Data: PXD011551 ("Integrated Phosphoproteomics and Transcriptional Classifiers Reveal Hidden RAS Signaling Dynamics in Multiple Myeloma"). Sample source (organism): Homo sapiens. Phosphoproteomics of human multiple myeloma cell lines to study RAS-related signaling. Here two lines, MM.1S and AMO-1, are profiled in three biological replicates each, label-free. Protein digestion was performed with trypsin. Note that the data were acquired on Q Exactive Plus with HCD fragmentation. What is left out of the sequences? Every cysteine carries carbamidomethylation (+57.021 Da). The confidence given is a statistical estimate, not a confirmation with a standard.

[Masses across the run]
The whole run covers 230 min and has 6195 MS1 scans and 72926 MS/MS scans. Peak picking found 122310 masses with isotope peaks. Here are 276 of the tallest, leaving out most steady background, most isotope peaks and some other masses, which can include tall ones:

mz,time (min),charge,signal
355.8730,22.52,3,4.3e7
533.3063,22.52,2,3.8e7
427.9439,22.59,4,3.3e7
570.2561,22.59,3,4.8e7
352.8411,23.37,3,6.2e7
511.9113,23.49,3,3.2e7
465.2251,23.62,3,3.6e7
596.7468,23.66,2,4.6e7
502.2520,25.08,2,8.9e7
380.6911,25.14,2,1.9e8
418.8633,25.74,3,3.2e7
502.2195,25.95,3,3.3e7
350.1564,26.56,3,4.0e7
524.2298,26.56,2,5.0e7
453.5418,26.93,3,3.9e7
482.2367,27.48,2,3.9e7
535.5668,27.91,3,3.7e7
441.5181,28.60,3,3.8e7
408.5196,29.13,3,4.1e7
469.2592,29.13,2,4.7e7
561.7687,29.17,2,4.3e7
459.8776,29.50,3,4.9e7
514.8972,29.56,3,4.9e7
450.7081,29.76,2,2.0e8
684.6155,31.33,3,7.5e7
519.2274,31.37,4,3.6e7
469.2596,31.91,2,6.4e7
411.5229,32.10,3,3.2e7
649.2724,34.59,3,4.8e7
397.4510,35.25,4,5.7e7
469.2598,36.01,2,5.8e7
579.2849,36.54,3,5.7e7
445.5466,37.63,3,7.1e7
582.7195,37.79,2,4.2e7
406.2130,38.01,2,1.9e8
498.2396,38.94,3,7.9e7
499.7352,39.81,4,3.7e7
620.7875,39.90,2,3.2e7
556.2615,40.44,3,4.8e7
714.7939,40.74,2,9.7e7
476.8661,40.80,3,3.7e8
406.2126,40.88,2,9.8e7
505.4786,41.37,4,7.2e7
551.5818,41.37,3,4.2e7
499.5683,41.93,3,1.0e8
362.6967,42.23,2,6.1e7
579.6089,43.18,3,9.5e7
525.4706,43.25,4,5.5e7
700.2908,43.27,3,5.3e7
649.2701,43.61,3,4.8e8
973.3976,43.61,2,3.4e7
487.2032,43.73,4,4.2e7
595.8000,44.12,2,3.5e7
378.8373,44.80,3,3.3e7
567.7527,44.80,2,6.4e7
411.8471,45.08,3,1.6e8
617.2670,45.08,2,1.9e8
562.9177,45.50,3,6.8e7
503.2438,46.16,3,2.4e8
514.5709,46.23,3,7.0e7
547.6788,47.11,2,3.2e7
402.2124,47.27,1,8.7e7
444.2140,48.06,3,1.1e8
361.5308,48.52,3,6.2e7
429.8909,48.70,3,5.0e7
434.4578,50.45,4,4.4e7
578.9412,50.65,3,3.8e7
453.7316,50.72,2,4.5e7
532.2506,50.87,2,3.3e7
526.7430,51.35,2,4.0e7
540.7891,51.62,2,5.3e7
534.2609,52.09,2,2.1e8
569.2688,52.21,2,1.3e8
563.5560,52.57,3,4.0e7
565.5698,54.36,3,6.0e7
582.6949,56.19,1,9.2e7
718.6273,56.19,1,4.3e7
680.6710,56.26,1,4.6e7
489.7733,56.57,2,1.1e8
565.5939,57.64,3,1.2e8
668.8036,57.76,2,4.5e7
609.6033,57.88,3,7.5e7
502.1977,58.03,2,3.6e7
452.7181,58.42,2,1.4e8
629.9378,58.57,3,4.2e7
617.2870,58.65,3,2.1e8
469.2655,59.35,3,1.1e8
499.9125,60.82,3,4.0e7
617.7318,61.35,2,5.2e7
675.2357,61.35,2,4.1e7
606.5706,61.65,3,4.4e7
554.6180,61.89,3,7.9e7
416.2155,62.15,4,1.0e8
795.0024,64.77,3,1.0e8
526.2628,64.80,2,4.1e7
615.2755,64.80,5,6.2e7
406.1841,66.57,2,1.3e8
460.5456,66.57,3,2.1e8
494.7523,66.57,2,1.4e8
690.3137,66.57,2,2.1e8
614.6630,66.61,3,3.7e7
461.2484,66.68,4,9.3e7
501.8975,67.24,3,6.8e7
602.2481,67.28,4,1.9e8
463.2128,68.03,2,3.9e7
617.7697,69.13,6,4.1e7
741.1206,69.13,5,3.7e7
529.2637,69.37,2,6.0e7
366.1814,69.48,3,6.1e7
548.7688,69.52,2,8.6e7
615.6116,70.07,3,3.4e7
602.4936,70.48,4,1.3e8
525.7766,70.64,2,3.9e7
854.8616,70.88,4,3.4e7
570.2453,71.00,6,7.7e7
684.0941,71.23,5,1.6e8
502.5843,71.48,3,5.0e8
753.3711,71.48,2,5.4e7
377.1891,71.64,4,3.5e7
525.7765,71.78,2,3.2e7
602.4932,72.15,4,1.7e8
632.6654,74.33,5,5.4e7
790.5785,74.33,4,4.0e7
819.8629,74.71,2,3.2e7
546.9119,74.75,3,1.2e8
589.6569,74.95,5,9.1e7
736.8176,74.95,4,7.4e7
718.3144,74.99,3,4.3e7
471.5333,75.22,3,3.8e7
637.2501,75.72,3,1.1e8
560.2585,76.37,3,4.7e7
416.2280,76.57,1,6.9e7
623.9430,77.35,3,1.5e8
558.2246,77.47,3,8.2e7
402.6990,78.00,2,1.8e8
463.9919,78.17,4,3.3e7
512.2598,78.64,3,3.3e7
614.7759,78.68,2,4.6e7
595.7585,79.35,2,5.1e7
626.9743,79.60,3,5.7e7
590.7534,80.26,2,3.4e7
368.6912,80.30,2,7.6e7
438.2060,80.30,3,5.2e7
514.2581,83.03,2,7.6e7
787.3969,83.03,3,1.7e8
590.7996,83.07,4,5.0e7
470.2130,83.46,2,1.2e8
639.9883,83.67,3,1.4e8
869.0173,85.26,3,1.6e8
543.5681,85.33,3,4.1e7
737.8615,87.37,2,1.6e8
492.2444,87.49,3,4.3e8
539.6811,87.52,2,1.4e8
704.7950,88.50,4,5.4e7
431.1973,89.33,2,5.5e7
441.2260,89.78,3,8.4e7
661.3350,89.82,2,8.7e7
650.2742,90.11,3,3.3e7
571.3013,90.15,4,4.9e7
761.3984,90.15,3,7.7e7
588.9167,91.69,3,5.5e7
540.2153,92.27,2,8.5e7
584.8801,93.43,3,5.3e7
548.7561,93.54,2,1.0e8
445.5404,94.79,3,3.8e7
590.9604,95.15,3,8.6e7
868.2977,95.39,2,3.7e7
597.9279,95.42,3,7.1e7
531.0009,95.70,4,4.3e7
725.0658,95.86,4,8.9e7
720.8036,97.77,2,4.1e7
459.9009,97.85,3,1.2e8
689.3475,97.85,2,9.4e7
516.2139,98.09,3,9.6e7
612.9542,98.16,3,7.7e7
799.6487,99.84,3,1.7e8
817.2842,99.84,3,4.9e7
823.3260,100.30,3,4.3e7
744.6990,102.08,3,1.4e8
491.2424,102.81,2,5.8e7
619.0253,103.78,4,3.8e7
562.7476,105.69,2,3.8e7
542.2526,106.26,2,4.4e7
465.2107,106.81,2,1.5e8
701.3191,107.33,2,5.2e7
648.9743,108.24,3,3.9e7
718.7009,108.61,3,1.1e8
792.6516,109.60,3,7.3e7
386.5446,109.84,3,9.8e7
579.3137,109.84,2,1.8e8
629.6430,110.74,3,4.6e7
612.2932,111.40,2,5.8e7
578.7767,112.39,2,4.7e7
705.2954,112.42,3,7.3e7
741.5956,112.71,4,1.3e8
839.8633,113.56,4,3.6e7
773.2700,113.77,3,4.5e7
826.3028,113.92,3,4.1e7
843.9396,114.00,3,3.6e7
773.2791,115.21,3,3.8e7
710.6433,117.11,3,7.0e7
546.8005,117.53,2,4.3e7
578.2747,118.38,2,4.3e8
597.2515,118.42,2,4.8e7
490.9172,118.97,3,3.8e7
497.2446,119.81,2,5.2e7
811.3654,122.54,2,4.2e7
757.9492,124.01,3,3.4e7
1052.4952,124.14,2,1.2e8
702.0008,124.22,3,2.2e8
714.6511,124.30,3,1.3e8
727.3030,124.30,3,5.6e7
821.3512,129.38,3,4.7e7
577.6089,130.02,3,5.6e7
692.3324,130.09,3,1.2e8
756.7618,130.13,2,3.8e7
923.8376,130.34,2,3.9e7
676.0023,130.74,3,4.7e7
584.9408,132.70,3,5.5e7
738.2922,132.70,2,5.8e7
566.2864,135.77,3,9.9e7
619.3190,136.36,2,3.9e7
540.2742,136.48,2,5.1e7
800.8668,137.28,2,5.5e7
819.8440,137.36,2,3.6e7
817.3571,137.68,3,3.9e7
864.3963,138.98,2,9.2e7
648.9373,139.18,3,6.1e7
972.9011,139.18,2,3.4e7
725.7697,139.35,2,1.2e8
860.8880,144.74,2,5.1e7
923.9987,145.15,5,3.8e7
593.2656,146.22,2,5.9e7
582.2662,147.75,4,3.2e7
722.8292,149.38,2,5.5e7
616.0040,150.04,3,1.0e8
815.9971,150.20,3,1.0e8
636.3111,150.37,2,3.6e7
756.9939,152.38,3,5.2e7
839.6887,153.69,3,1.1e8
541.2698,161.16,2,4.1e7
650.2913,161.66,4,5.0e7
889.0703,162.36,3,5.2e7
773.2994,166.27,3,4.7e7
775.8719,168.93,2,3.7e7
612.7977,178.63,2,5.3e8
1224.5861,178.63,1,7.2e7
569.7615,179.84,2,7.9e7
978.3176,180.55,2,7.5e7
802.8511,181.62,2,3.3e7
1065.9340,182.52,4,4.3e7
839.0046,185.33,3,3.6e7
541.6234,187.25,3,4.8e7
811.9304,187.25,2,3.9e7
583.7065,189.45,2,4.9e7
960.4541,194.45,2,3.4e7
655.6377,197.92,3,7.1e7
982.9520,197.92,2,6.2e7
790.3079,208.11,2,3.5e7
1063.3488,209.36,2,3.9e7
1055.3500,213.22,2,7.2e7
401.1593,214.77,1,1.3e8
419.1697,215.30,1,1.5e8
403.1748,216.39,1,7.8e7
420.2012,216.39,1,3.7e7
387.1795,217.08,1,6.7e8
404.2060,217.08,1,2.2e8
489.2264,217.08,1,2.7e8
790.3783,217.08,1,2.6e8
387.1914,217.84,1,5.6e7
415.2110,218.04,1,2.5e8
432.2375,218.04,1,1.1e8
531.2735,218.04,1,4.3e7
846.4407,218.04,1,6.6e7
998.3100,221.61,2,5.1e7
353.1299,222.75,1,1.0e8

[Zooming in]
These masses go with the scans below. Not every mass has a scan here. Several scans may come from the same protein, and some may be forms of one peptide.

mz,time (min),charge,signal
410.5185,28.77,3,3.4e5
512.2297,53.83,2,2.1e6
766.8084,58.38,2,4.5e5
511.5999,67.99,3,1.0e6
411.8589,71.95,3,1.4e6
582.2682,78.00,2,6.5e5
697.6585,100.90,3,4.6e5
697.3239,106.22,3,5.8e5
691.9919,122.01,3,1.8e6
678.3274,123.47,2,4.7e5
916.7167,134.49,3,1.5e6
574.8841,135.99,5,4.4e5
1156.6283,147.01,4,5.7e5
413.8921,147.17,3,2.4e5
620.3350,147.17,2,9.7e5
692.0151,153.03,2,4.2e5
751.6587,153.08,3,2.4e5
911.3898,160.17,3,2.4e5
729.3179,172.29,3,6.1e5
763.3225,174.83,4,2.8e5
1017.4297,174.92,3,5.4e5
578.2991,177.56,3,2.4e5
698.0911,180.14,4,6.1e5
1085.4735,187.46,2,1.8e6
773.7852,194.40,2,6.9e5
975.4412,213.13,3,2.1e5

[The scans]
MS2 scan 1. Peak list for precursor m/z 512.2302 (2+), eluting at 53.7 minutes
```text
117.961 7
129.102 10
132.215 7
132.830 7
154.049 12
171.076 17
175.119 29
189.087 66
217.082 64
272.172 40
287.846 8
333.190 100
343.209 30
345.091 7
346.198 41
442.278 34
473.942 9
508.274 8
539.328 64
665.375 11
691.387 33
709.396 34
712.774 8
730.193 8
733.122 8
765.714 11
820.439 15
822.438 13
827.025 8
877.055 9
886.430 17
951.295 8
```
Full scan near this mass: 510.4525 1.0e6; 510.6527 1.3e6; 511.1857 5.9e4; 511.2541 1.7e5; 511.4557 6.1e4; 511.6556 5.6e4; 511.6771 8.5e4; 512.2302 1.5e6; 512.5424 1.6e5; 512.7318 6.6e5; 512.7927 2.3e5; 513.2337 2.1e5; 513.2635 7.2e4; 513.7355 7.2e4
Fragment annotation: 175.119 y1+, 272.172 y2+, 343.209 y3+, 442.278 y4+, 539.328 y5+, 217.082 b2+, 709.396 y7-H3PO4+, 189.087 a2+
Top hit: SETS(ph)PVAPR
Chance of being right: 0.70
Other candidates: SET(ph)SPVAPR (0.30)
Positional isomers that this scan does not fully resolve.

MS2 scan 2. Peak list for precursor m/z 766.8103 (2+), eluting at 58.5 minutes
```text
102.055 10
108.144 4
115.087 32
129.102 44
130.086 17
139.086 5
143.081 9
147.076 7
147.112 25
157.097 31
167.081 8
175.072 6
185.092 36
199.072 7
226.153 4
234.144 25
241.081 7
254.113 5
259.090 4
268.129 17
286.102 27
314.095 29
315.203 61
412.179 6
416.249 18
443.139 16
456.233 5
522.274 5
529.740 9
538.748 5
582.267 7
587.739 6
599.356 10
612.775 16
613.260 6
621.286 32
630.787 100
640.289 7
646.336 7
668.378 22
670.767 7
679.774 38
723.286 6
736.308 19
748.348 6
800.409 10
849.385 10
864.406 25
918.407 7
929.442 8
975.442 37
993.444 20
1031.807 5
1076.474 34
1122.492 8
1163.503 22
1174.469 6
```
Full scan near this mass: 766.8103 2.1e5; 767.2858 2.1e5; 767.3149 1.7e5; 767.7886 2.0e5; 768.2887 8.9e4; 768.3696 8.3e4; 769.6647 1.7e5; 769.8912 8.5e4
Fragment annotation: 147.112 y1+, 234.144 y2+, 621.286 y6+, 736.308 y7+, 849.385 y8+, 1174.469 y11+, 587.739 y11++, 679.774 y13++, 723.286 y14++, 175.072 b2+, 129.102 y1-H2O+, 130.086 y1-NH3+, 918.407 y9-H3PO4+, 975.442 y10-H3PO4+, 1076.474 y11-H3PO4+, 538.748 y11-H3PO4++, 1163.503 y12-H3PO4+, 582.267 y12-H3PO4++, 630.787 y13-H3PO4++, 670.767 y13-H2O++, 254.113 b3-H2O+, 147.076 a2+, 157.097 int. SP-CO, 167.081 int. SP-H2O, 185.092 int. SP, 102.055 immonium E
Top hit: SSPSTGS(ph)LDSGNESK
Chance of being right: 0.65
Other candidates: SSPST(ph)GSLDSGNESK (0.35)
Positional isomers that this scan does not fully resolve.

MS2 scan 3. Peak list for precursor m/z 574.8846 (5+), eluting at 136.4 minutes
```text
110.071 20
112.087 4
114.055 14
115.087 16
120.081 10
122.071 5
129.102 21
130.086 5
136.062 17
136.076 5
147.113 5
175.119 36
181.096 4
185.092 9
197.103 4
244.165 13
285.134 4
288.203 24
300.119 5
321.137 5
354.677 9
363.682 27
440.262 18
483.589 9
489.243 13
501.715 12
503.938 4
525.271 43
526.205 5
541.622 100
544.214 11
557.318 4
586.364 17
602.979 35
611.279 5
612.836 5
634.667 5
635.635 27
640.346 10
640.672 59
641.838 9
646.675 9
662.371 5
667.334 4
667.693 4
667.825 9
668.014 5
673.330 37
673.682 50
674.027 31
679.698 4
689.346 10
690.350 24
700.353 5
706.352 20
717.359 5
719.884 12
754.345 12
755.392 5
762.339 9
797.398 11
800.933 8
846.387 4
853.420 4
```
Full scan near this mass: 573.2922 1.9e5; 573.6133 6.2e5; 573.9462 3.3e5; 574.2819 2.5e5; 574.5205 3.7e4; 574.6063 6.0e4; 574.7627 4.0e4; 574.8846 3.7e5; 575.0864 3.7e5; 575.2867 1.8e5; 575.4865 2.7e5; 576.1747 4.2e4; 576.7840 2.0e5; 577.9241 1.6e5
Fragment annotation: 175.119 y1+, 586.364 y5+, 846.387 y14++, 635.635 y16+++, 673.330 y17+++, 706.352 y18+++, 544.214 b5+, 321.137 b6++, 754.345 b7+, 853.420 b8+, 762.339 b20+++, 700.353 y12-H3PO4++, 797.398 y14-H3PO4++, 526.205 b5-H2O+, 110.071 immonium H, 112.087 immonium R-NH3, 120.081 immonium F
Top hit: GDFHSPIVLGRPPNTEDRES(ph)PSVKR
Chance of being right: 0.70
Other candidates: GDFHSPIVLGRPPNT(ph)EDRESPSVKR (0.20)
Positional isomers that this scan does not fully resolve.

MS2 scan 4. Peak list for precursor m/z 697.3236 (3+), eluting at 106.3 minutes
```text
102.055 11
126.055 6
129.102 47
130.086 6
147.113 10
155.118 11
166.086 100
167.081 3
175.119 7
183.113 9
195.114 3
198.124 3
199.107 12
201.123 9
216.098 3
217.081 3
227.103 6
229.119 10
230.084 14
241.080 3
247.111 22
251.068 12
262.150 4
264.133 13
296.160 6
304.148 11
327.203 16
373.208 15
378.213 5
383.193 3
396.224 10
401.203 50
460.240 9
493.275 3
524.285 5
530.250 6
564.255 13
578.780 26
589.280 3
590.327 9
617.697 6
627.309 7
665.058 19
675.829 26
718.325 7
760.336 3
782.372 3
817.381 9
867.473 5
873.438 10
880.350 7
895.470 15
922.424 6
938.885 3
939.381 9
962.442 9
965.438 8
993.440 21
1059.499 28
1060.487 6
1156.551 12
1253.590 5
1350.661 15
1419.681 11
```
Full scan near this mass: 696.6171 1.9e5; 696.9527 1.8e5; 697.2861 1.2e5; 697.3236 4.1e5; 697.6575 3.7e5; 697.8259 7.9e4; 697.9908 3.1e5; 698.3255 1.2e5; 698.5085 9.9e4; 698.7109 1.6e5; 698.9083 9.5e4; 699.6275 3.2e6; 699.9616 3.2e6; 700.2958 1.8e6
Fragment annotation: 175.119 y1+, 262.150 y2+, 564.255 y5+, 962.442 y10+, 1059.499 y11+, 530.250 y11++, 1156.551 y12+, 578.780 y12++, 1253.590 y13+, 627.309 y13++, 1350.661 y14+, 675.829 y14++, 922.424 y18++, 247.111 b2+, 1419.681 y15-H3PO4+, 873.438 y18-H3PO4++, 183.113 b2-CH4SO+, 327.203 int. PTK
Top hit: VM(ox)PTKS(ph)PPPPGGGNLGMNSR
Chance of being right: 0.90
Other candidates: VM(ox)PT(ph)KSPPPPGGGNLGMNSR (0.10)
Positional isomers that this scan does not fully resolve.

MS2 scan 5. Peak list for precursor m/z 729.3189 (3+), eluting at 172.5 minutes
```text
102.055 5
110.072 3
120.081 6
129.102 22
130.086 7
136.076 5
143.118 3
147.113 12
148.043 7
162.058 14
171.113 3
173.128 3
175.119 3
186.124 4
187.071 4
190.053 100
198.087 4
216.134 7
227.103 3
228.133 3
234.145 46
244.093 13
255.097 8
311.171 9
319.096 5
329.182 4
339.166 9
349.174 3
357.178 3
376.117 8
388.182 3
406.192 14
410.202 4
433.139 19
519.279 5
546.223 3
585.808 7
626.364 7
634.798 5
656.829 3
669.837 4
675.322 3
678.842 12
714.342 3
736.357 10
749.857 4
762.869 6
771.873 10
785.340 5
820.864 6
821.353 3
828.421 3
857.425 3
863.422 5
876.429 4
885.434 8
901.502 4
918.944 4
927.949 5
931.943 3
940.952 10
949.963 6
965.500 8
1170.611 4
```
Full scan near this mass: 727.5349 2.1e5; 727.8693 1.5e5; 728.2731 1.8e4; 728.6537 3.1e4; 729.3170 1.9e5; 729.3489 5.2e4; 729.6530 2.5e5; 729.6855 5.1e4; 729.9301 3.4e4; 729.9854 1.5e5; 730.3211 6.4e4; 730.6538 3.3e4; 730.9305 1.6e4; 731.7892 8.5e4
Fragment annotation: 147.113 y1+, 234.145 y2+, 349.174 y3+, 406.192 y4+, 519.279 y5+, 634.798 y11++, 785.340 y14++, 820.864 y15++, 190.053 b1+, 319.096 b2+, 376.117 b3+, 433.139 b4+, 546.223 b5+, 129.102 y1-H2O+, 130.086 y1-NH3+, 216.134 y2-H2O+, 388.182 y4-H2O+, 1170.611 y11-H3PO4+, 585.808 y11-H3PO4++, 678.842 y13-H3PO4++, 736.357 y14-H3PO4++, 771.873 y15-H3PO4++, 828.421 y16-H3PO4++, 885.434 y18-H3PO4++, 949.963 y19-H3PO4++, 255.097 b2-CH4SO+, 162.058 a1+, 143.118 int. GL-CO, 171.113 int. GL, 187.071 int. EG, 227.103 int. EP, 228.133 int. GGL, 244.093 int. EGG, 357.178 int. EGGL, 102.055 immonium E
Top hit: (ac)-M(ox)EGGLADGEPDRTS(ph)LLGDSK
Chance of being right: 0.70
Other candidates: (ac)-M(ox)EGGLADGEPDRT(ph)SLLGDSK (0.30)
Positional isomers that this scan does not fully resolve.

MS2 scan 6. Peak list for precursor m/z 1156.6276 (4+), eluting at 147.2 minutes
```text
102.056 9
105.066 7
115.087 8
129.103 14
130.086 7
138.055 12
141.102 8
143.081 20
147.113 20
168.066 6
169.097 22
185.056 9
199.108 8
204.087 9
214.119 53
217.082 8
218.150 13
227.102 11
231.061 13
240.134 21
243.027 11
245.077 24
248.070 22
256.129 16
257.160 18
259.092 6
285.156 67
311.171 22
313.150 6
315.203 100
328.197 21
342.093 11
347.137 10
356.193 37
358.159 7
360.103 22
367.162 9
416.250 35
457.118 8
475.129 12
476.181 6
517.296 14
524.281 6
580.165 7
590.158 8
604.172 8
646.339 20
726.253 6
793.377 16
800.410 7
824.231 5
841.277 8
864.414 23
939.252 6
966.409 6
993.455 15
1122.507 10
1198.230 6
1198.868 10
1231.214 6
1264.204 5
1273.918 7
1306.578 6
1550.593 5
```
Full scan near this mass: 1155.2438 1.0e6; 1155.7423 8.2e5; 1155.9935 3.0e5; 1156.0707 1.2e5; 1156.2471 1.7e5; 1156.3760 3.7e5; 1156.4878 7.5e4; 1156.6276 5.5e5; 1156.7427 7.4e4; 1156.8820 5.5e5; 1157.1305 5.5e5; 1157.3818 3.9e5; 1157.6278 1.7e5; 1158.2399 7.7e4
Fragment annotation: none made
Top hit: unassigned

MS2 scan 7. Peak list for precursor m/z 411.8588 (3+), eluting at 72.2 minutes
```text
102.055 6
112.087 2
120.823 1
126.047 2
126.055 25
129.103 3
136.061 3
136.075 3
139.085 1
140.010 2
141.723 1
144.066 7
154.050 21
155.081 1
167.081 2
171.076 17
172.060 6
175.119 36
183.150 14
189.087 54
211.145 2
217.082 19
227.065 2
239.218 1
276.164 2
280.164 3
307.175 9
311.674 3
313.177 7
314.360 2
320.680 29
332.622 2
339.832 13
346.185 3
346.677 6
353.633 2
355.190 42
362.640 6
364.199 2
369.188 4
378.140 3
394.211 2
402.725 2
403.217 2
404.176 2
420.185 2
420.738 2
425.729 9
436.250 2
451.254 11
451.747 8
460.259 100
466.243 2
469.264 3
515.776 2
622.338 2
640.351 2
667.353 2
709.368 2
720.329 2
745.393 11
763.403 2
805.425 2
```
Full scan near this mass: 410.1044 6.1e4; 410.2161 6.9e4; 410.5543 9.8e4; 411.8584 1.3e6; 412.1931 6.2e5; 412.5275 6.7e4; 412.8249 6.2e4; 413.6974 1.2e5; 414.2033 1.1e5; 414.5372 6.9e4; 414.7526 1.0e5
Fragment annotation: 175.119 y1+, 640.351 y5+, 320.680 y5++, 404.176 y6++, 339.832 y8+++, 217.082 b2+, 622.338 y5-H2O+, 311.674 y5-H2O++, 709.368 y6-H3PO4+, 355.190 y6-H3PO4++, 460.259 y8-H3PO4++, 189.087 a2+, 183.150 int. PI-CO, 211.145 int. PI, 369.188 int. PRD, 378.140 int. PIS(ph), 466.243 int. PPRD, 102.055 immonium E, 112.087 immonium R-NH3
Top hit: SEPIS(ph)PPRDR
Chance of being right: 0.90
Other candidates: none in contention

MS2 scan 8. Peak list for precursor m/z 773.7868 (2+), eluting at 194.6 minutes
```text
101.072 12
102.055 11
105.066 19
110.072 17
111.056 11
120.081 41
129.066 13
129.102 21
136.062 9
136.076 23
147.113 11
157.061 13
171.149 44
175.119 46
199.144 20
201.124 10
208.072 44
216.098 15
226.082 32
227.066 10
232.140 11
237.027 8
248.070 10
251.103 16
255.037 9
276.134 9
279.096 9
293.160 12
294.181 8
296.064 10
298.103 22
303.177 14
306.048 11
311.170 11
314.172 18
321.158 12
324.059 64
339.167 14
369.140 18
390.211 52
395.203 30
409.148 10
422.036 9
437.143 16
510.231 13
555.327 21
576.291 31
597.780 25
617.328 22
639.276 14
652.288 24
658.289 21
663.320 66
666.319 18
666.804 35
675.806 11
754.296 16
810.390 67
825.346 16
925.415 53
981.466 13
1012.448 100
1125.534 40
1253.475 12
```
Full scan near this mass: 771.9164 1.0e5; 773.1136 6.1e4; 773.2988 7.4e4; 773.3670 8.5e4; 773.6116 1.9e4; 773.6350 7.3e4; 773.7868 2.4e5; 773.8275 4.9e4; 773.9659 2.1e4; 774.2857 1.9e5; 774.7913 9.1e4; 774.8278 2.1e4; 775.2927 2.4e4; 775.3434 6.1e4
Fragment annotation: 175.119 y1+, 303.177 y2+, 390.211 y3+, 576.291 y4+, 663.320 y5+, 810.390 y6+, 925.415 y7+, 1012.448 y8+, 1125.534 y9+, 255.037 b2+, 422.036 b3+, 597.780 y10-H3PO4++, 157.061 b2-H3PO4+, 237.027 b2-H2O+, 324.059 b3-H3PO4+, 437.143 b4-H3PO4+, 201.124 int. LS, 216.098 int. SQ, 101.072 immonium Q, 120.081 immonium F
Top hit: SS(ph)S(ph)LSDFSWSQR
Chance of being right: 0.60
Other candidates: S(ph)SS(ph)LSDFSWSQR (0.35)
Positional isomers that this scan does not fully resolve.

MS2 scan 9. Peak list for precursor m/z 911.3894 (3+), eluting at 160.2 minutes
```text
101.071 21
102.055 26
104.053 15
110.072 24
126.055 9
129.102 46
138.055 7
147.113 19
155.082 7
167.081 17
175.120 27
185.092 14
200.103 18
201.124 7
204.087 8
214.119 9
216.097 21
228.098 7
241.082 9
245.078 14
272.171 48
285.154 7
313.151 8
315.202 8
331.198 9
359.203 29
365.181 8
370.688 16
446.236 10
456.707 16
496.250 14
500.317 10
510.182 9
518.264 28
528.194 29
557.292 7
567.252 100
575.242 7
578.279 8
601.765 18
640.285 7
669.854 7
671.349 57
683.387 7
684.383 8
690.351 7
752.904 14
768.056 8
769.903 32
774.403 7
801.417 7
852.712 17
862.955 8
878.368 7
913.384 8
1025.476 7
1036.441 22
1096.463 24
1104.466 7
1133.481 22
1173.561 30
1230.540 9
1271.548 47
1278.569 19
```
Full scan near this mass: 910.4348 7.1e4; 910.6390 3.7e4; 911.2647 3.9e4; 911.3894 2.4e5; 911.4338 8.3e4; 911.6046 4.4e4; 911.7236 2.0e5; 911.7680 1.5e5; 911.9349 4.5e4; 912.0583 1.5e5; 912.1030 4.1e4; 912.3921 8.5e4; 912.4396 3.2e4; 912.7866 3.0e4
Fragment annotation: 175.120 y1+, 272.171 y2+, 359.203 y3+, 446.236 y4+, 671.349 y6+, 1036.441 y9+, 1133.481 y10+, 567.252 y10++, 200.103 b2+, 1104.466 b11+, 370.688 y7-H3PO4++, 518.264 y10-H3PO4++, 601.765 y11-H3PO4++, 528.194 b5-NH3+, 640.285 b6-H2O+, 913.384 b9-NH3+, 101.071 a1+, 167.081 int. SP-H2O, 185.092 int. SP, 201.124 int. IS, 216.097 int. SQ, 245.078 int. ED, 313.151 int. PQS, 102.055 immonium E
Top hit: QAEDTISNASSQLSS(ph)PPTS(ph)PQSSPR
Chance of being right: 0.65
Other candidates: QAEDTISNASSQLS(ph)SPPTS(ph)PQSSPR (0.10); anything else (0.25)
Positional isomers that this scan does not fully resolve.

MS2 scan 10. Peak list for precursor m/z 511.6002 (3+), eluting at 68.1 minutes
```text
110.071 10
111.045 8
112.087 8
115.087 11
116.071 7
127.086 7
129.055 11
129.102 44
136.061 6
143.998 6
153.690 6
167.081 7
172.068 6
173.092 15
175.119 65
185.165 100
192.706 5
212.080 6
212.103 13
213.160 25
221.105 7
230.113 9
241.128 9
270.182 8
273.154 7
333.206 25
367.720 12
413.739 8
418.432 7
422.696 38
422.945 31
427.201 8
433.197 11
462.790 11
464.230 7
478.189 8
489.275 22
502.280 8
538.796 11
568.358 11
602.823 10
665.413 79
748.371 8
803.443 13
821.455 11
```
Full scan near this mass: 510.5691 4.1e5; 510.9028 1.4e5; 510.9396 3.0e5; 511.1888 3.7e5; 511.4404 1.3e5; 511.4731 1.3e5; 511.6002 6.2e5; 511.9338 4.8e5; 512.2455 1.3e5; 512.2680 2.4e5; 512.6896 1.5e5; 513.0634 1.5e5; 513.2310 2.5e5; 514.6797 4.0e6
Fragment annotation: 175.119 y1+, 568.358 y5+, 665.413 y6+, 333.206 y6++, 213.160 b2+, 270.182 b3+, 367.720 y7-H3PO4++, 821.455 y8-H3PO4+, 185.165 a2+, 173.092 int. AT, 212.103 int. GAT-H2O, 230.113 int. GAT, 112.087 immonium R-NH3
Top hit: LVGATATSS(ph)PPPKAR
Chance of being right: 0.95
Other candidates: none in contention

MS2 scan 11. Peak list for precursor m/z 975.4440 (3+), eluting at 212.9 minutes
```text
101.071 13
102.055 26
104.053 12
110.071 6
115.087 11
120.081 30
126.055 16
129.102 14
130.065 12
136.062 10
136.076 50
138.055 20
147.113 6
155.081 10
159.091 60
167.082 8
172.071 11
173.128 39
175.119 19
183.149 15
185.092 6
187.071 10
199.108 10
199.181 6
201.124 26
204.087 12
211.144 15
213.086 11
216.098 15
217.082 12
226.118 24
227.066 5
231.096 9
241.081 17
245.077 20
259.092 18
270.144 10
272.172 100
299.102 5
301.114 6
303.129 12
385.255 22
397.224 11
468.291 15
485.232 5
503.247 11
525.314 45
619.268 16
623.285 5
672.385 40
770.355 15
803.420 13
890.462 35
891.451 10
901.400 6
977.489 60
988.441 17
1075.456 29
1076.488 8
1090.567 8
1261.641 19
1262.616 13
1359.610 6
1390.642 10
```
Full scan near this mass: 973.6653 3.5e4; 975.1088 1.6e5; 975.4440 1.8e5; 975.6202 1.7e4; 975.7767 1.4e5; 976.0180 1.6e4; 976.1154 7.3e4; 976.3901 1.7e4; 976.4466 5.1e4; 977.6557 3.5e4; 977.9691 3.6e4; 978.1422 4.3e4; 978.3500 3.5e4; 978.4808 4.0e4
Fragment annotation: 175.119 y1+, 272.172 y2+, 385.255 y3+, 623.285 y5+, 770.355 y6+, 901.400 y7+, 988.441 y8+, 1075.456 y9+, 1359.610 y12+, 201.124 b2+, 503.247 b5+, 468.291 y4-H3PO4+, 525.314 y5-H3PO4+, 672.385 y6-H3PO4+, 803.420 y7-H3PO4+, 890.462 y8-H3PO4+, 977.489 y9-H3PO4+, 1090.567 y10-H3PO4+, 1261.641 y12-H3PO4+, 270.144 b3-H2O+, 485.232 b5-H2O+, 173.128 a2+, 167.082 int. SP-H2O, 172.071 int. GN, 183.149 int. PL-CO, 185.092 int. SP, 187.071 int. EG, 211.144 int. PL, 216.098 int. NT, 301.114 int. EGN, 303.129 int. SNT, 397.224 int. PLW, 102.055 immonium E, 104.053 immonium M, 120.081 immonium F, 159.091 immonium W
Top hit: SISNTSSGSMSPLWEGNLSSMFGT(ph)LPR at M+1
Chance of being right: 0.99
Other candidates: none in contention

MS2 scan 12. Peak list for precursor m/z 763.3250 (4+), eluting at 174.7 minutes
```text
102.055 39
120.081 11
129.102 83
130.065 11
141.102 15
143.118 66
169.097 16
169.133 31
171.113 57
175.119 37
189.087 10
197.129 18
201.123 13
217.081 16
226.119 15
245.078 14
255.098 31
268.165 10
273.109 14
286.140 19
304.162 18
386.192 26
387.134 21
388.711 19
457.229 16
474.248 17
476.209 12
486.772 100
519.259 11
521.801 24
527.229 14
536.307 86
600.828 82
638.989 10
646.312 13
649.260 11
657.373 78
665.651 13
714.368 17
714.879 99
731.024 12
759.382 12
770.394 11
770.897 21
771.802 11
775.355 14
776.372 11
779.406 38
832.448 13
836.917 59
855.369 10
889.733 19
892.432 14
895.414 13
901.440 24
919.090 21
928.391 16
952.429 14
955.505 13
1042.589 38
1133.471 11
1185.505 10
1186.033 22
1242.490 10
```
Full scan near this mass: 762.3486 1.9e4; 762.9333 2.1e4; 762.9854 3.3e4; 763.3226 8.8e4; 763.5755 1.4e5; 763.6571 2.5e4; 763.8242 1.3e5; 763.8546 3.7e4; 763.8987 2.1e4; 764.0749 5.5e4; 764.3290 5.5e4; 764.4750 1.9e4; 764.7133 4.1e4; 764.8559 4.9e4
Fragment annotation: 175.119 y1+, 388.711 y6++, 486.772 y8++, 536.307 y9++, 600.828 y10++, 657.373 y11++, 714.879 y12++, 779.406 y13++, 836.917 y14++, 901.440 y15++, 171.113 b2+, 286.140 b3+, 955.505 y8-NH3+, 770.394 y13-H2O++, 770.897 y13-NH3++, 892.432 y15-H2O++, 143.118 a2+, 169.133 int. VP-CO, 197.129 int. VP, 217.081 int. ED-CO, 245.078 int. ED, 457.229 int. DLEV, 102.055 immonium E, 120.081 immonium F
Top hit: VADAKGDS(ph)ES(ph)EEDEDLEVPVPSRFNR
Chance of being right: 0.99
Other candidates: none in contention

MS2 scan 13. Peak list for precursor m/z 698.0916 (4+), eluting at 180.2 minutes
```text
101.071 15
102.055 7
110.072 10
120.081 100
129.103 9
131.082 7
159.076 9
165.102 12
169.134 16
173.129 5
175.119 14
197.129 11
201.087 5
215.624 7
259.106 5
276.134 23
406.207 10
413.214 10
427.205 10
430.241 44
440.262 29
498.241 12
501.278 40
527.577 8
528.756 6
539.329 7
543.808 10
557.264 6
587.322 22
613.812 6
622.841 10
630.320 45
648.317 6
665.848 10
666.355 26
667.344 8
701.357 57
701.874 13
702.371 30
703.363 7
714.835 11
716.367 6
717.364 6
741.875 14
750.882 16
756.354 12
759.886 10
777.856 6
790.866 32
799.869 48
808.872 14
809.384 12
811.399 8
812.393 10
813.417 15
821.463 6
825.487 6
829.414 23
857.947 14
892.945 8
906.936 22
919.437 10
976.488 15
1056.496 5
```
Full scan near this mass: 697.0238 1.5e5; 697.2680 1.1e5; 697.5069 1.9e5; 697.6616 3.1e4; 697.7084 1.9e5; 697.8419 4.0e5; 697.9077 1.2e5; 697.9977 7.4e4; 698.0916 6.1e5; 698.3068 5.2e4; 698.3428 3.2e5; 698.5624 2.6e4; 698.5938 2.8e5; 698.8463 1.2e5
Fragment annotation: 175.119 y1+, 430.241 y4+, 215.624 y4++, 501.278 y5+, 630.320 y6+, 701.357 y7+, 829.414 y8+, 976.488 y9+, 919.437 b8+, 1056.496 b9+, 528.756 b9++, 557.264 b10++, 613.812 b11++, 714.835 b13++, 808.872 b15++, 906.936 b17++, 413.214 y4-NH3+, 811.399 y8-H2O+, 812.393 y8-NH3+, 406.207 y8-H2O++, 427.205 b4-H3PO4+, 498.241 b5-H3PO4+, 821.463 b8-H3PO4+, 648.317 b12-H2O++, 665.848 b13-H3PO4++, 716.367 b14-H3PO4++, 756.354 b14-H2O++, 759.886 b15-H3PO4++, 799.869 b15-H2O++, 857.947 b17-H3PO4++, 131.082 int. SA-CO, 159.076 int. SA, 169.134 int. PV-CO, 197.129 int. PV, 201.087 int. AE, 276.134 int. FQ, 101.071 immonium Q, 102.055 immonium E, 110.072 immonium H, 120.081 immonium F, 666.355 b13-H3PO4++ isotope
Top hit: RSNS(ph)APLIHGLSDTSPVFQAEAPSAR at M+1
Chance of being right: 0.55
Other candidates: RS(ph)NSAPLIHGLSDTSPVFQAEAPSAR at M+1 (0.40)
Positional isomers that this scan does not fully resolve.

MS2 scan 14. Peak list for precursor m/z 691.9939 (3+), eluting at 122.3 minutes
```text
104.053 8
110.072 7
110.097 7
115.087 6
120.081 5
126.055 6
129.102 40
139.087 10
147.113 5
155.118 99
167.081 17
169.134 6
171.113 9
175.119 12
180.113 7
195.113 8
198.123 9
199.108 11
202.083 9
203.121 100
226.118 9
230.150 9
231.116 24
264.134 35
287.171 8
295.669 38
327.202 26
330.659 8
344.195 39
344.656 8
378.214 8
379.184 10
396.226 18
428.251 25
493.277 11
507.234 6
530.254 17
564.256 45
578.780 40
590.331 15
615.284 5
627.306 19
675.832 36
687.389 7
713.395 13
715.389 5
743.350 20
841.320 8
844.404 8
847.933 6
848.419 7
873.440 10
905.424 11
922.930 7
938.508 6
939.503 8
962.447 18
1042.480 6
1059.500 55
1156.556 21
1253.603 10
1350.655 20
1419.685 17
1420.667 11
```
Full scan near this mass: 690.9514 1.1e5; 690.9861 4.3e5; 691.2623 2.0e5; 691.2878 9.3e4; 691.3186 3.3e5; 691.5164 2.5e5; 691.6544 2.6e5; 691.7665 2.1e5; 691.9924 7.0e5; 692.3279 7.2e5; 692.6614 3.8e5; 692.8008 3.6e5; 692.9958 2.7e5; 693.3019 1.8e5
Against scan 4, the neutral mass is about 15.99 Da lighter. Shared peaks include that scan's y11+, y11++, y12+, y12++, y13+, y13++, y14+ and y14++. Moved by the same mass: that scan's b2+ to 231.116.
Fragment annotation: 175.119 y1+, 507.234 y4+, 564.256 y5+, 905.424 y9+, 962.447 y10+, 1059.500 y11+, 530.254 y11++, 1156.556 y12+, 578.780 y12++, 1253.603 y13+, 627.306 y13++, 1350.655 y14+, 675.832 y14++, 231.116 b2+, 330.659 y6-NH3++, 1042.480 y11-NH3+, 1419.685 y15-H3PO4+, 873.440 y18-H3PO4++, 203.121 a2+, 171.113 int. LG, 195.113 int. PP, 199.108 int. PT, 202.083 int. NS, 230.150 int. TK, 327.202 int. PTK, 104.053 immonium M
Top hit: VMPTKS(ph)PPPPGGGNLGMNSR
Chance of being right: 0.80
Other candidates: VMPT(ph)KSPPPPGGGNLGMNSR (0.20)
Positional isomers that this scan does not fully resolve.

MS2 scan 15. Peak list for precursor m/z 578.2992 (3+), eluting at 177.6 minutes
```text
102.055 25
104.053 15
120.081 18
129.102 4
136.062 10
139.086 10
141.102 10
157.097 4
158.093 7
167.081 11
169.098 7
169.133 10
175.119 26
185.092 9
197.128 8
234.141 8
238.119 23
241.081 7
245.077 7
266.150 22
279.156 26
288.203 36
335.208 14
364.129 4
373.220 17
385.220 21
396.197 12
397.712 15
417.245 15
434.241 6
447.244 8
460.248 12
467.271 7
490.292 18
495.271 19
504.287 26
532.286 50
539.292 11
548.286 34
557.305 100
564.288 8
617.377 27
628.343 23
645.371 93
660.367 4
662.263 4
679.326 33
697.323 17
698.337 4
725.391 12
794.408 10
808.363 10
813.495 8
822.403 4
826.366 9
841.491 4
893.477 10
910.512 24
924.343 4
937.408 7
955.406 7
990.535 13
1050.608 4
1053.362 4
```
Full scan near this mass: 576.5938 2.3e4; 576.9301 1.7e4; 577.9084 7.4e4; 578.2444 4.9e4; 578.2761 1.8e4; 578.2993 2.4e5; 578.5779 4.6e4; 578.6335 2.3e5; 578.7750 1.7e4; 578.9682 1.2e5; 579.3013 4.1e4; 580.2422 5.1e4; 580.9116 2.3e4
Fragment annotation: 175.119 y1+, 373.220 y3+, 460.248 y4+, 557.305 y5+, 279.156 y5++, 628.343 y6+, 725.391 y7+, 385.220 b3+, 532.286 b4+, 645.371 b5+, 841.491 b7+, 158.093 y1-NH3+, 539.292 y5-H2O+, 794.408 y8-H3PO4+, 397.712 y8-H3PO4++, 893.477 y9-H3PO4+, 447.244 y9-H3PO4++, 990.535 y10-H3PO4+, 910.512 b8-H3PO4+, 504.287 b9-H3PO4++, 617.377 a5+, 813.495 a7+, 141.102 int. PA-CO, 157.097 int. PS-CO, 167.081 int. PS-H2O, 169.098 int. PA, 169.133 int. PV-CO, 185.092 int. PS, 197.128 int. PV, 266.150 int. PAP, 364.129 int. PVS(ph), 120.081 immonium F
Top hit: RIDFIPVS(ph)PAPSPTR
Chance of being right: 0.99
Other candidates: none in contention

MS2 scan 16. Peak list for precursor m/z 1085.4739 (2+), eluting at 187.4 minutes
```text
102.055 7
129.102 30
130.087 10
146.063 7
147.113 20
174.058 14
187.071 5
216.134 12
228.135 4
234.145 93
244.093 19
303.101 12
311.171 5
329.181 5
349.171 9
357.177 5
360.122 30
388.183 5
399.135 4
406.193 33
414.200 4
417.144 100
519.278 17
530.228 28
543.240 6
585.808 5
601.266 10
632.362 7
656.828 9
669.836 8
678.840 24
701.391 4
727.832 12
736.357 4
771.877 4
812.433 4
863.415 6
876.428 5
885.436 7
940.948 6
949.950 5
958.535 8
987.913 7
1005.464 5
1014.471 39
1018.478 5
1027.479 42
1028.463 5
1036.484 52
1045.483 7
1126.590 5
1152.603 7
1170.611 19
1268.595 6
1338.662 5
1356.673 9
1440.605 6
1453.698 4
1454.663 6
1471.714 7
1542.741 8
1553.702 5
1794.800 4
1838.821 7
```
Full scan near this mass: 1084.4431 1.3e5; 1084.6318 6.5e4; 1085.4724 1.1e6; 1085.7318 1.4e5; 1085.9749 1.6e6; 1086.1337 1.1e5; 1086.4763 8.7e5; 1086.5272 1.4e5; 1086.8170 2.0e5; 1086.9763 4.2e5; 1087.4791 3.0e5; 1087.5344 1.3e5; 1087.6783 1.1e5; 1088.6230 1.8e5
Fragment annotation: 147.113 y1+, 234.145 y2+, 349.171 y3+, 406.193 y4+, 519.278 y5+, 632.362 y6+, 1268.595 y11+, 1454.663 y13+, 727.832 y13++, 174.058 b1+, 303.101 b2+, 360.122 b3+, 417.144 b4+, 530.228 b5+, 601.266 b6+, 129.102 y1-H2O+, 130.087 y1-NH3+, 216.134 y2-H2O+, 388.183 y4-H2O+, 958.535 y9-H3PO4+, 1170.611 y11-H3PO4+, 585.808 y11-H3PO4++, 1356.673 y13-H3PO4+, 678.840 y13-H3PO4++, 1471.714 y14-H3PO4+, 736.357 y14-H3PO4++, 1542.741 y15-H3PO4+, 771.877 y15-H3PO4++, 885.436 y18-H3PO4++, 949.950 y19-H3PO4++, 399.135 b4-H2O+, 1440.605 b14-H3PO4+, 1553.702 b15-H3PO4+, 1838.821 b18-H3PO4+, 146.063 a1+, 1036.484 prec-H3PO4++, 187.071 int. EG, 228.135 int. GGL, 244.093 int. EGG, 357.177 int. EGGL, 102.055 immonium E
Top hit: (ac)-MEGGLADGEPDRTS(ph)LLGDSK
Chance of being right: 0.70
Other candidates: (ac)-MEGGLADGEPDRT(ph)SLLGDSK (0.25)
Positional isomers that this scan does not fully resolve.

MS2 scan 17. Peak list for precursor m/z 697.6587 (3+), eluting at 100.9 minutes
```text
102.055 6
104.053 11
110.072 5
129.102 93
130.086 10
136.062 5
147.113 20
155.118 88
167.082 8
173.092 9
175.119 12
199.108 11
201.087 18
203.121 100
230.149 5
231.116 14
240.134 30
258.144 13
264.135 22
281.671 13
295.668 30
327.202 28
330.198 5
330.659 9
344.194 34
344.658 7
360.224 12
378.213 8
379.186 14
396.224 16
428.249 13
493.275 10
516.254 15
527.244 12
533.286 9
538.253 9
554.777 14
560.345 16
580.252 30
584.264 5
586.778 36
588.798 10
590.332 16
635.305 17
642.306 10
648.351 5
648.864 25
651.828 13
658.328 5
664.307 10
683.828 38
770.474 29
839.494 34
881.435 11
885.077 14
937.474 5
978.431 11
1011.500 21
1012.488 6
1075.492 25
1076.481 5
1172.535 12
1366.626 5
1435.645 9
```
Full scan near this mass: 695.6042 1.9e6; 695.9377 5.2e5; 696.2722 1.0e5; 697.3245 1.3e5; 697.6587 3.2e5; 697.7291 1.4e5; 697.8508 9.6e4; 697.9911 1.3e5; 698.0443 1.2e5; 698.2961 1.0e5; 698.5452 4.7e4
Fragment annotation: 175.119 y1+, 580.252 y5+, 978.431 y10+, 1075.492 y11+, 538.253 y11++, 1172.535 y12+, 586.778 y12++, 635.305 y13++, 683.828 y14++, 231.116 b2+, 642.306 b13++, 516.254 y5-CH4SO+, 1011.500 y11-CH4SO+, 554.777 y12-CH4SO++, 651.828 y14-CH4SO++, 881.435 y18-H3PO4++, 203.121 a2+, 327.202 int. PTK, 104.053 immonium M
Top hit: VMPTKS(ph)PPPPGGGNLGM(ox)NSR at M+1
Chance of being right: 0.70
Other candidates: VMPT(ph)KSPPPPGGGNLGM(ox)NSR at M+1 (0.15)
Positional isomers that this scan does not fully resolve.

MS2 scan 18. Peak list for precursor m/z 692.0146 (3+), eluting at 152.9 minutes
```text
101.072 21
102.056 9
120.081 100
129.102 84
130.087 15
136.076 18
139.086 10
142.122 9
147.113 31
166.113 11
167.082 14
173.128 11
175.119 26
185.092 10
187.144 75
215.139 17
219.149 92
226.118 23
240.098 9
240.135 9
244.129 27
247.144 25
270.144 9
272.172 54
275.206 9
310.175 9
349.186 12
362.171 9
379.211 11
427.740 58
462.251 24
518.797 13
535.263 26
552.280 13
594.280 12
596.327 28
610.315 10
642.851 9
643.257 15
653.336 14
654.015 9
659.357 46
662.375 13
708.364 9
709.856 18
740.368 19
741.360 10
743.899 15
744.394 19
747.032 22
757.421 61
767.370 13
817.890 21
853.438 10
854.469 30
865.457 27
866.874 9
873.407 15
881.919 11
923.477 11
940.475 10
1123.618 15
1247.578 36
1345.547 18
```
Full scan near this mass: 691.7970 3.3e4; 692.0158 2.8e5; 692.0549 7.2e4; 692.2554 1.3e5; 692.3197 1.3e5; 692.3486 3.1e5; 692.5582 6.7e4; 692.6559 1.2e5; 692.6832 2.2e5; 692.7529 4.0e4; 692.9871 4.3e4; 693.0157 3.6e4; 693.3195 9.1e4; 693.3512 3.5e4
Fragment annotation: 147.113 y1+, 275.206 y2+, 757.421 y6+, 379.211 y6++, 854.469 y7+, 427.740 y7++, 247.144 b2+, 362.171 b3+, 653.336 b5+, 740.368 b6+, 853.438 b7+, 940.475 b8+, 129.102 y1-H2O+, 130.087 y1-NH3+, 923.477 y8-H3PO4+, 462.251 y8-H3PO4++, 518.797 y9-H3PO4++, 1123.618 y10-H3PO4+, 662.375 y12-H3PO4++, 743.899 y13-H3PO4++, 865.457 y15-H3PO4++, 610.315 b11-H3PO4++, 219.149 a2+, 659.357 prec-H3PO4+++, 244.129 int. DK, 708.364 int. PPEQQK, 101.072 immonium Q, 102.056 immonium E, 120.081 immonium F, 136.076 immonium Y, 744.394 y13-H3PO4++ isotope
Top hit: FVDKYSISLS(ph)PPEQQKK
Chance of being right: 0.99
Other candidates: none in contention

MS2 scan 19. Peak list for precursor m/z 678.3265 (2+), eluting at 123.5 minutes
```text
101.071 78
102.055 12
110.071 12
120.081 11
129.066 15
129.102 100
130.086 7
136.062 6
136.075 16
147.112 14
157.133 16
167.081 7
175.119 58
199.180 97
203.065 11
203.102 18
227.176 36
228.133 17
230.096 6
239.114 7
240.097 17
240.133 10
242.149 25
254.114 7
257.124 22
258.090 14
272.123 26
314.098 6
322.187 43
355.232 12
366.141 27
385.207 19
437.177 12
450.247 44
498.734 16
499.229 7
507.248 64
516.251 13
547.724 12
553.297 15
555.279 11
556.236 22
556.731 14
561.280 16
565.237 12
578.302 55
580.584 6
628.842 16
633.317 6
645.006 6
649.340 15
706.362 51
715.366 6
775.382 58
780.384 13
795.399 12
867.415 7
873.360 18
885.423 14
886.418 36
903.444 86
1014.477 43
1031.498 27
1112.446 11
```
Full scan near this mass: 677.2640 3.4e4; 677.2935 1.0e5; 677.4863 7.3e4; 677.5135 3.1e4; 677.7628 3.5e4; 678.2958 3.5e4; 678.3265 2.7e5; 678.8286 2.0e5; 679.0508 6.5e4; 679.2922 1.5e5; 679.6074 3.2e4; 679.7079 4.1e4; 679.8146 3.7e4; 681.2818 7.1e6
Fragment annotation: 175.119 y1+, 322.187 y2+, 450.247 y3+, 578.302 y4+, 649.340 y5+, 706.362 y6+, 873.360 y7+, 437.177 y7++, 565.237 y9++, 227.176 b2+, 355.232 b3+, 561.280 y4-NH3+, 775.382 y7-H3PO4+, 903.444 y8-H3PO4+, 1031.498 y9-H3PO4+, 1112.446 y9-NH3+, 516.251 y9-H3PO4++, 556.236 y9-H2O++, 556.731 y9-NH3++, 199.180 a2+, 129.066 int. GA, 242.149 int. LQ, 257.124 int. QQ, 101.071 immonium Q, 120.081 immonium F
Top hit: LLQQS(ph)GAQQFR
Chance of being right: 0.99
Other candidates: none in contention

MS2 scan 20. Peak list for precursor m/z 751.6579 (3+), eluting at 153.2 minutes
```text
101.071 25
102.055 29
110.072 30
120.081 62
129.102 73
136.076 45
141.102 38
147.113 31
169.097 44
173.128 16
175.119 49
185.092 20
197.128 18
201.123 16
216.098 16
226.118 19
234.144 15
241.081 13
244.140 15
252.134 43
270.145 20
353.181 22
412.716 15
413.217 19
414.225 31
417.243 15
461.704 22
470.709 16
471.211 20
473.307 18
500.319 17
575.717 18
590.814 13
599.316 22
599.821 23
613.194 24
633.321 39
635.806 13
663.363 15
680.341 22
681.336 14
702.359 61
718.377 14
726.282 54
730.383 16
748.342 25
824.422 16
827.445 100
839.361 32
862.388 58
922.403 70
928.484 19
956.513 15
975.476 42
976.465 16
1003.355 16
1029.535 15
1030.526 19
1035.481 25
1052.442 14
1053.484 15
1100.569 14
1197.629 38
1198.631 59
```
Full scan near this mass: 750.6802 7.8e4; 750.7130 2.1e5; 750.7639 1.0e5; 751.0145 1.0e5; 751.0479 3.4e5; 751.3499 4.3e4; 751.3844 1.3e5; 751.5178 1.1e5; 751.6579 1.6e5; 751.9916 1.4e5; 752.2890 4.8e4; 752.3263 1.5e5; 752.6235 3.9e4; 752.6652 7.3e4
Fragment annotation: 175.119 y1+, 417.243 y3+, 633.321 y5+, 748.342 y6+, 862.388 y7+, 975.476 y8+, 413.217 b4+, 1003.355 b9+, 575.717 b10++, 1052.442 b10-H3PO4+, 101.071 immonium Q, 102.055 immonium E, 110.072 immonium H, 120.081 immonium F
Top hit: ANNLHS(ph)GDNFQLNDSEIER
Chance of being right: 0.99
Other candidates: none in contention

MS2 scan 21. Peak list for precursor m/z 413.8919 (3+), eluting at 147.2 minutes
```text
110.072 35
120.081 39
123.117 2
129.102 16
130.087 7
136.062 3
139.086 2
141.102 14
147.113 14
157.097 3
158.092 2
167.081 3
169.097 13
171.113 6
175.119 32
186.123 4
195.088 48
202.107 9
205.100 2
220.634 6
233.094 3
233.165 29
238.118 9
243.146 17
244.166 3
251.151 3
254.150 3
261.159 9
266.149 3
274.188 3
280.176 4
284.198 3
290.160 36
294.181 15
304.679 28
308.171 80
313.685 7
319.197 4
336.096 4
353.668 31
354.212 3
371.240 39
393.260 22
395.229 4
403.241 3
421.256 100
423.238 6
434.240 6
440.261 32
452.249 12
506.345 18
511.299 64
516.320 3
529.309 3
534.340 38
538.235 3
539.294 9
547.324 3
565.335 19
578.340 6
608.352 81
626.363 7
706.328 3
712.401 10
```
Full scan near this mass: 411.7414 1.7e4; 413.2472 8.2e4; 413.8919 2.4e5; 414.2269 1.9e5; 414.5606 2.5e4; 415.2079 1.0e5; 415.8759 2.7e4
Fragment annotation: 175.119 y1+, 274.188 y2+, 371.240 y3+, 186.123 y3++, 538.235 y4+, 706.328 y6+, 353.668 y6++, 195.088 b2+, 308.171 b3+, 421.256 b4+, 534.340 b5+, 158.092 y1-NH3+, 354.212 y3-NH3+, 440.261 y4-H3PO4+, 220.634 y4-H3PO4++, 511.299 y5-H3PO4+, 608.352 y6-H3PO4+, 304.679 y6-H3PO4++, 290.160 b3-H2O+, 403.241 b4-H2O+, 280.176 a3+, 393.260 a4+, 506.345 a5+, 141.102 int. PA-CO, 169.097 int. PA, 171.113 int. GL, 284.198 int. GLL, 336.096 int. PAS(ph), 110.072 immonium H
Top hit: HGLLLPAS(ph)PVR
Chance of being right: 0.99
Other candidates: none in contention

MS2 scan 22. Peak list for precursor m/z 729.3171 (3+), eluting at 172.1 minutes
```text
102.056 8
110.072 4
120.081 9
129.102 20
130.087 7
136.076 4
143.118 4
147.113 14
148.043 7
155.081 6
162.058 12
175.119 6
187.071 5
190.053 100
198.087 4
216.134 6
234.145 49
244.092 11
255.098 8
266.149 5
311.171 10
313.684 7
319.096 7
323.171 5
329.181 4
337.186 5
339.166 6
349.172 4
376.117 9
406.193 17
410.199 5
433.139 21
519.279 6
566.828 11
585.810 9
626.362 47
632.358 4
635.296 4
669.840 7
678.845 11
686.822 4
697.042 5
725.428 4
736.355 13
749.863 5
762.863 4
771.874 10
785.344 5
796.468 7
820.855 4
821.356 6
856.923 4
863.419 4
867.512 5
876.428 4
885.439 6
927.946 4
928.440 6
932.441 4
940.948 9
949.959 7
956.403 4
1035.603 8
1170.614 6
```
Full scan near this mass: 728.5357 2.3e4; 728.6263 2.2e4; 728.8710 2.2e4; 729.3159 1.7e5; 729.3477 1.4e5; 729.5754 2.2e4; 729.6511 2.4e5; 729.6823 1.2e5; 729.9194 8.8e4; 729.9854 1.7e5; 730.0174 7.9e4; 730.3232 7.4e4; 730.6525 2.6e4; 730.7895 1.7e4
Fragment annotation: 147.113 y1+, 234.145 y2+, 349.172 y3+, 406.193 y4+, 519.279 y5+, 632.358 y6+, 785.344 y14++, 820.855 y15++, 190.053 b1+, 319.096 b2+, 376.117 b3+, 433.139 b4+, 129.102 y1-H2O+, 130.087 y1-NH3+, 216.134 y2-H2O+, 1170.614 y11-H3PO4+, 585.810 y11-H3PO4++, 678.845 y13-H3PO4++, 736.355 y14-H3PO4++, 771.874 y15-H3PO4++, 856.923 y17-H3PO4++, 885.439 y18-H3PO4++, 949.959 y19-H3PO4++, 255.098 b2-CH4SO+, 162.058 a1+, 187.071 int. EG, 244.092 int. EGG, 102.056 immonium E, 821.356 y15++ isotope
Top hit: (ac)-M(ox)EGGLADGEPDRTS(ph)LLGDSK
Chance of being right: 0.70
Other candidates: (ac)-M(ox)EGGLADGEPDRT(ph)SLLGDSK (0.30)
Positional isomers that this scan does not fully resolve.

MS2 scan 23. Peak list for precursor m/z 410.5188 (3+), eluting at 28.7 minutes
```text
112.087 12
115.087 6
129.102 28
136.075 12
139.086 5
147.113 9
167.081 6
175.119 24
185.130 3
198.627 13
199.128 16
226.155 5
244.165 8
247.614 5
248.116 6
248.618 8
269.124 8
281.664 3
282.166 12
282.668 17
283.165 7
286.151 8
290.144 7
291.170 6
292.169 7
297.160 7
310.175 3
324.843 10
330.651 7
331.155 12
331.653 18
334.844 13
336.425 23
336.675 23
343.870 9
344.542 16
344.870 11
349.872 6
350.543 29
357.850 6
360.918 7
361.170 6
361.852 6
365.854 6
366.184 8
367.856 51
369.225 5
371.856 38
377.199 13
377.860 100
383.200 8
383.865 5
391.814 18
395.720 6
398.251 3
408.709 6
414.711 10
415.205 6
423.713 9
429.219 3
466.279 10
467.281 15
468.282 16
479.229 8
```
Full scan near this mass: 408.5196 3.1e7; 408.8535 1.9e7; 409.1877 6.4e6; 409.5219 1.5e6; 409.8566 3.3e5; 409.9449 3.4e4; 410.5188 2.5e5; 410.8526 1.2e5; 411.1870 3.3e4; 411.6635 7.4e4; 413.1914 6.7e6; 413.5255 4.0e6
Fragment annotation: 175.119 y1+, 290.144 y2+, 297.160 y4++, 286.151 b2+, 383.200 b3+, 429.219 y3-NH3+, 423.713 y7-H3PO4++, 269.124 b2-NH3+, 366.184 b3-NH3+, 479.229 b8-H3PO4++, 377.860 prec-H3PO4+++, 112.087 immonium R-NH3
Top hit: ERPS(ph)SFRDR
Chance of being right: 0.30
Other candidates: T(ph)DPAPMAPPPR (0.10); anything else (0.60)
More than one peptide fits the precursor and some of the fragments.

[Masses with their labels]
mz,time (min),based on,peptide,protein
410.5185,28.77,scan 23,ERPS(ph)SFRDR (only a guess),-
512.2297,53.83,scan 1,SETS(ph)PVAPR (site uncertain),RAPGEF2
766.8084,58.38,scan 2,SSPSTGS(ph)LDSGNESK (site uncertain),ACAP2
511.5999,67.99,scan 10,LVGATATSS(ph)PPPKAR,FYTTD1
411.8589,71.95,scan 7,SEPIS(ph)PPRDR,MEF2A
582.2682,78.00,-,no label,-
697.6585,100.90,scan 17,VMPTKS(ph)PPPPGGGNLGM(ox)NSR at M+1 (site uncertain),MEF2A
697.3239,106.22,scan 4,VM(ox)PTKS(ph)PPPPGGGNLGMNSR (site uncertain),MEF2A
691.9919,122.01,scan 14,VMPTKS(ph)PPPPGGGNLGMNSR (site uncertain),MEF2A
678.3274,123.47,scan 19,LLQQS(ph)GAQQFR,FYTTD1
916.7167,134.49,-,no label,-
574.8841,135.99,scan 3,GDFHSPIVLGRPPNTEDRES(ph)PSVKR (site uncertain),MEF2A
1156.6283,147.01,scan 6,no label,-
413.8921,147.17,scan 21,HGLLLPAS(ph)PVR,PABIR1
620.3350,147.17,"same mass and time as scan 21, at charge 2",HGLLLPAS(ph)PVR,PABIR1
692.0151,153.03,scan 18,FVDKYSISLS(ph)PPEQQKK,ACAP2
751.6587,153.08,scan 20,ANNLHS(ph)GDNFQLNDSEIER,OSBPL8
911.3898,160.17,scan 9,QAEDTISNASSQLSS(ph)PPTS(ph)PQSSPR (uncertain),"RAPGEF2, if the peptide is right"
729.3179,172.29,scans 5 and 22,(ac)-M(ox)EGGLADGEPDRTS(ph)LLGDSK (site uncertain),OSBPL8
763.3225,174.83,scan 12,VADAKGDS(ph)ES(ph)EEDEDLEVPVPSRFNR,PRKAR2A
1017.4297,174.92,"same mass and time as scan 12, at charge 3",VADAKGDS(ph)ES(ph)EEDEDLEVPVPSRFNR,PRKAR2A
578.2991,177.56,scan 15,RIDFIPVS(ph)PAPSPTR,PABIR1
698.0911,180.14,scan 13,RSNS(ph)APLIHGLSDTSPVFQAEAPSAR at M+1 (site uncertain),PABIR1
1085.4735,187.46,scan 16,(ac)-MEGGLADGEPDRTS(ph)LLGDSK (site uncertain),OSBPL8
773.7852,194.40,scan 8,SS(ph)S(ph)LSDFSWSQR (site uncertain),CYTIP
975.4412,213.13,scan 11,SISNTSSGSMSPLWEGNLSSMFGT(ph)LPR at M+1,CYTIP

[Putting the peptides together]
- Scans 2 and 18: 2 peptides of Arf-GAP with coiled-coil, ANK repeat and PH domain-containing protein 2 (ACAP2, Q15057). These scans cover residues 378-392 and 512-528 of its 778 residues.
- Scans 3, 4, 7, 14 and 17: 3 peptides of Myocyte-specific enhancer factor 2A (MEF2A, Q02078). These scans cover residues 250-269, 404-413 and 475-499 of its 507 residues.
- Scans 5, 16, 20 and 22: 2 peptides of Oxysterol-binding protein-related protein 8 (OSBPL8, Q9BZF1). These scans cover residues 1-20 and 300-318 of its 889 residues.
- Scans 8 and 11: 2 peptides of Cytohesin-interacting protein (CYTIP, O60759). These scans cover residues 64-75 and 304-330 of its 359 residues.
- Scans 10 and 19: 2 peptides of UAP56-interacting factor (FYTTD1, Q96QD9). These scans cover residues 8-22 and 57-67 of its 318 residues.
- Scans 13, 15 and 21: 3 peptides of PPP2R1A-PPP2R2A-interacting phosphatase regulator 1 (PABIR1, Q96E09). These scans cover residues 34-59, 69-79 and 136-150 of its 287 residues.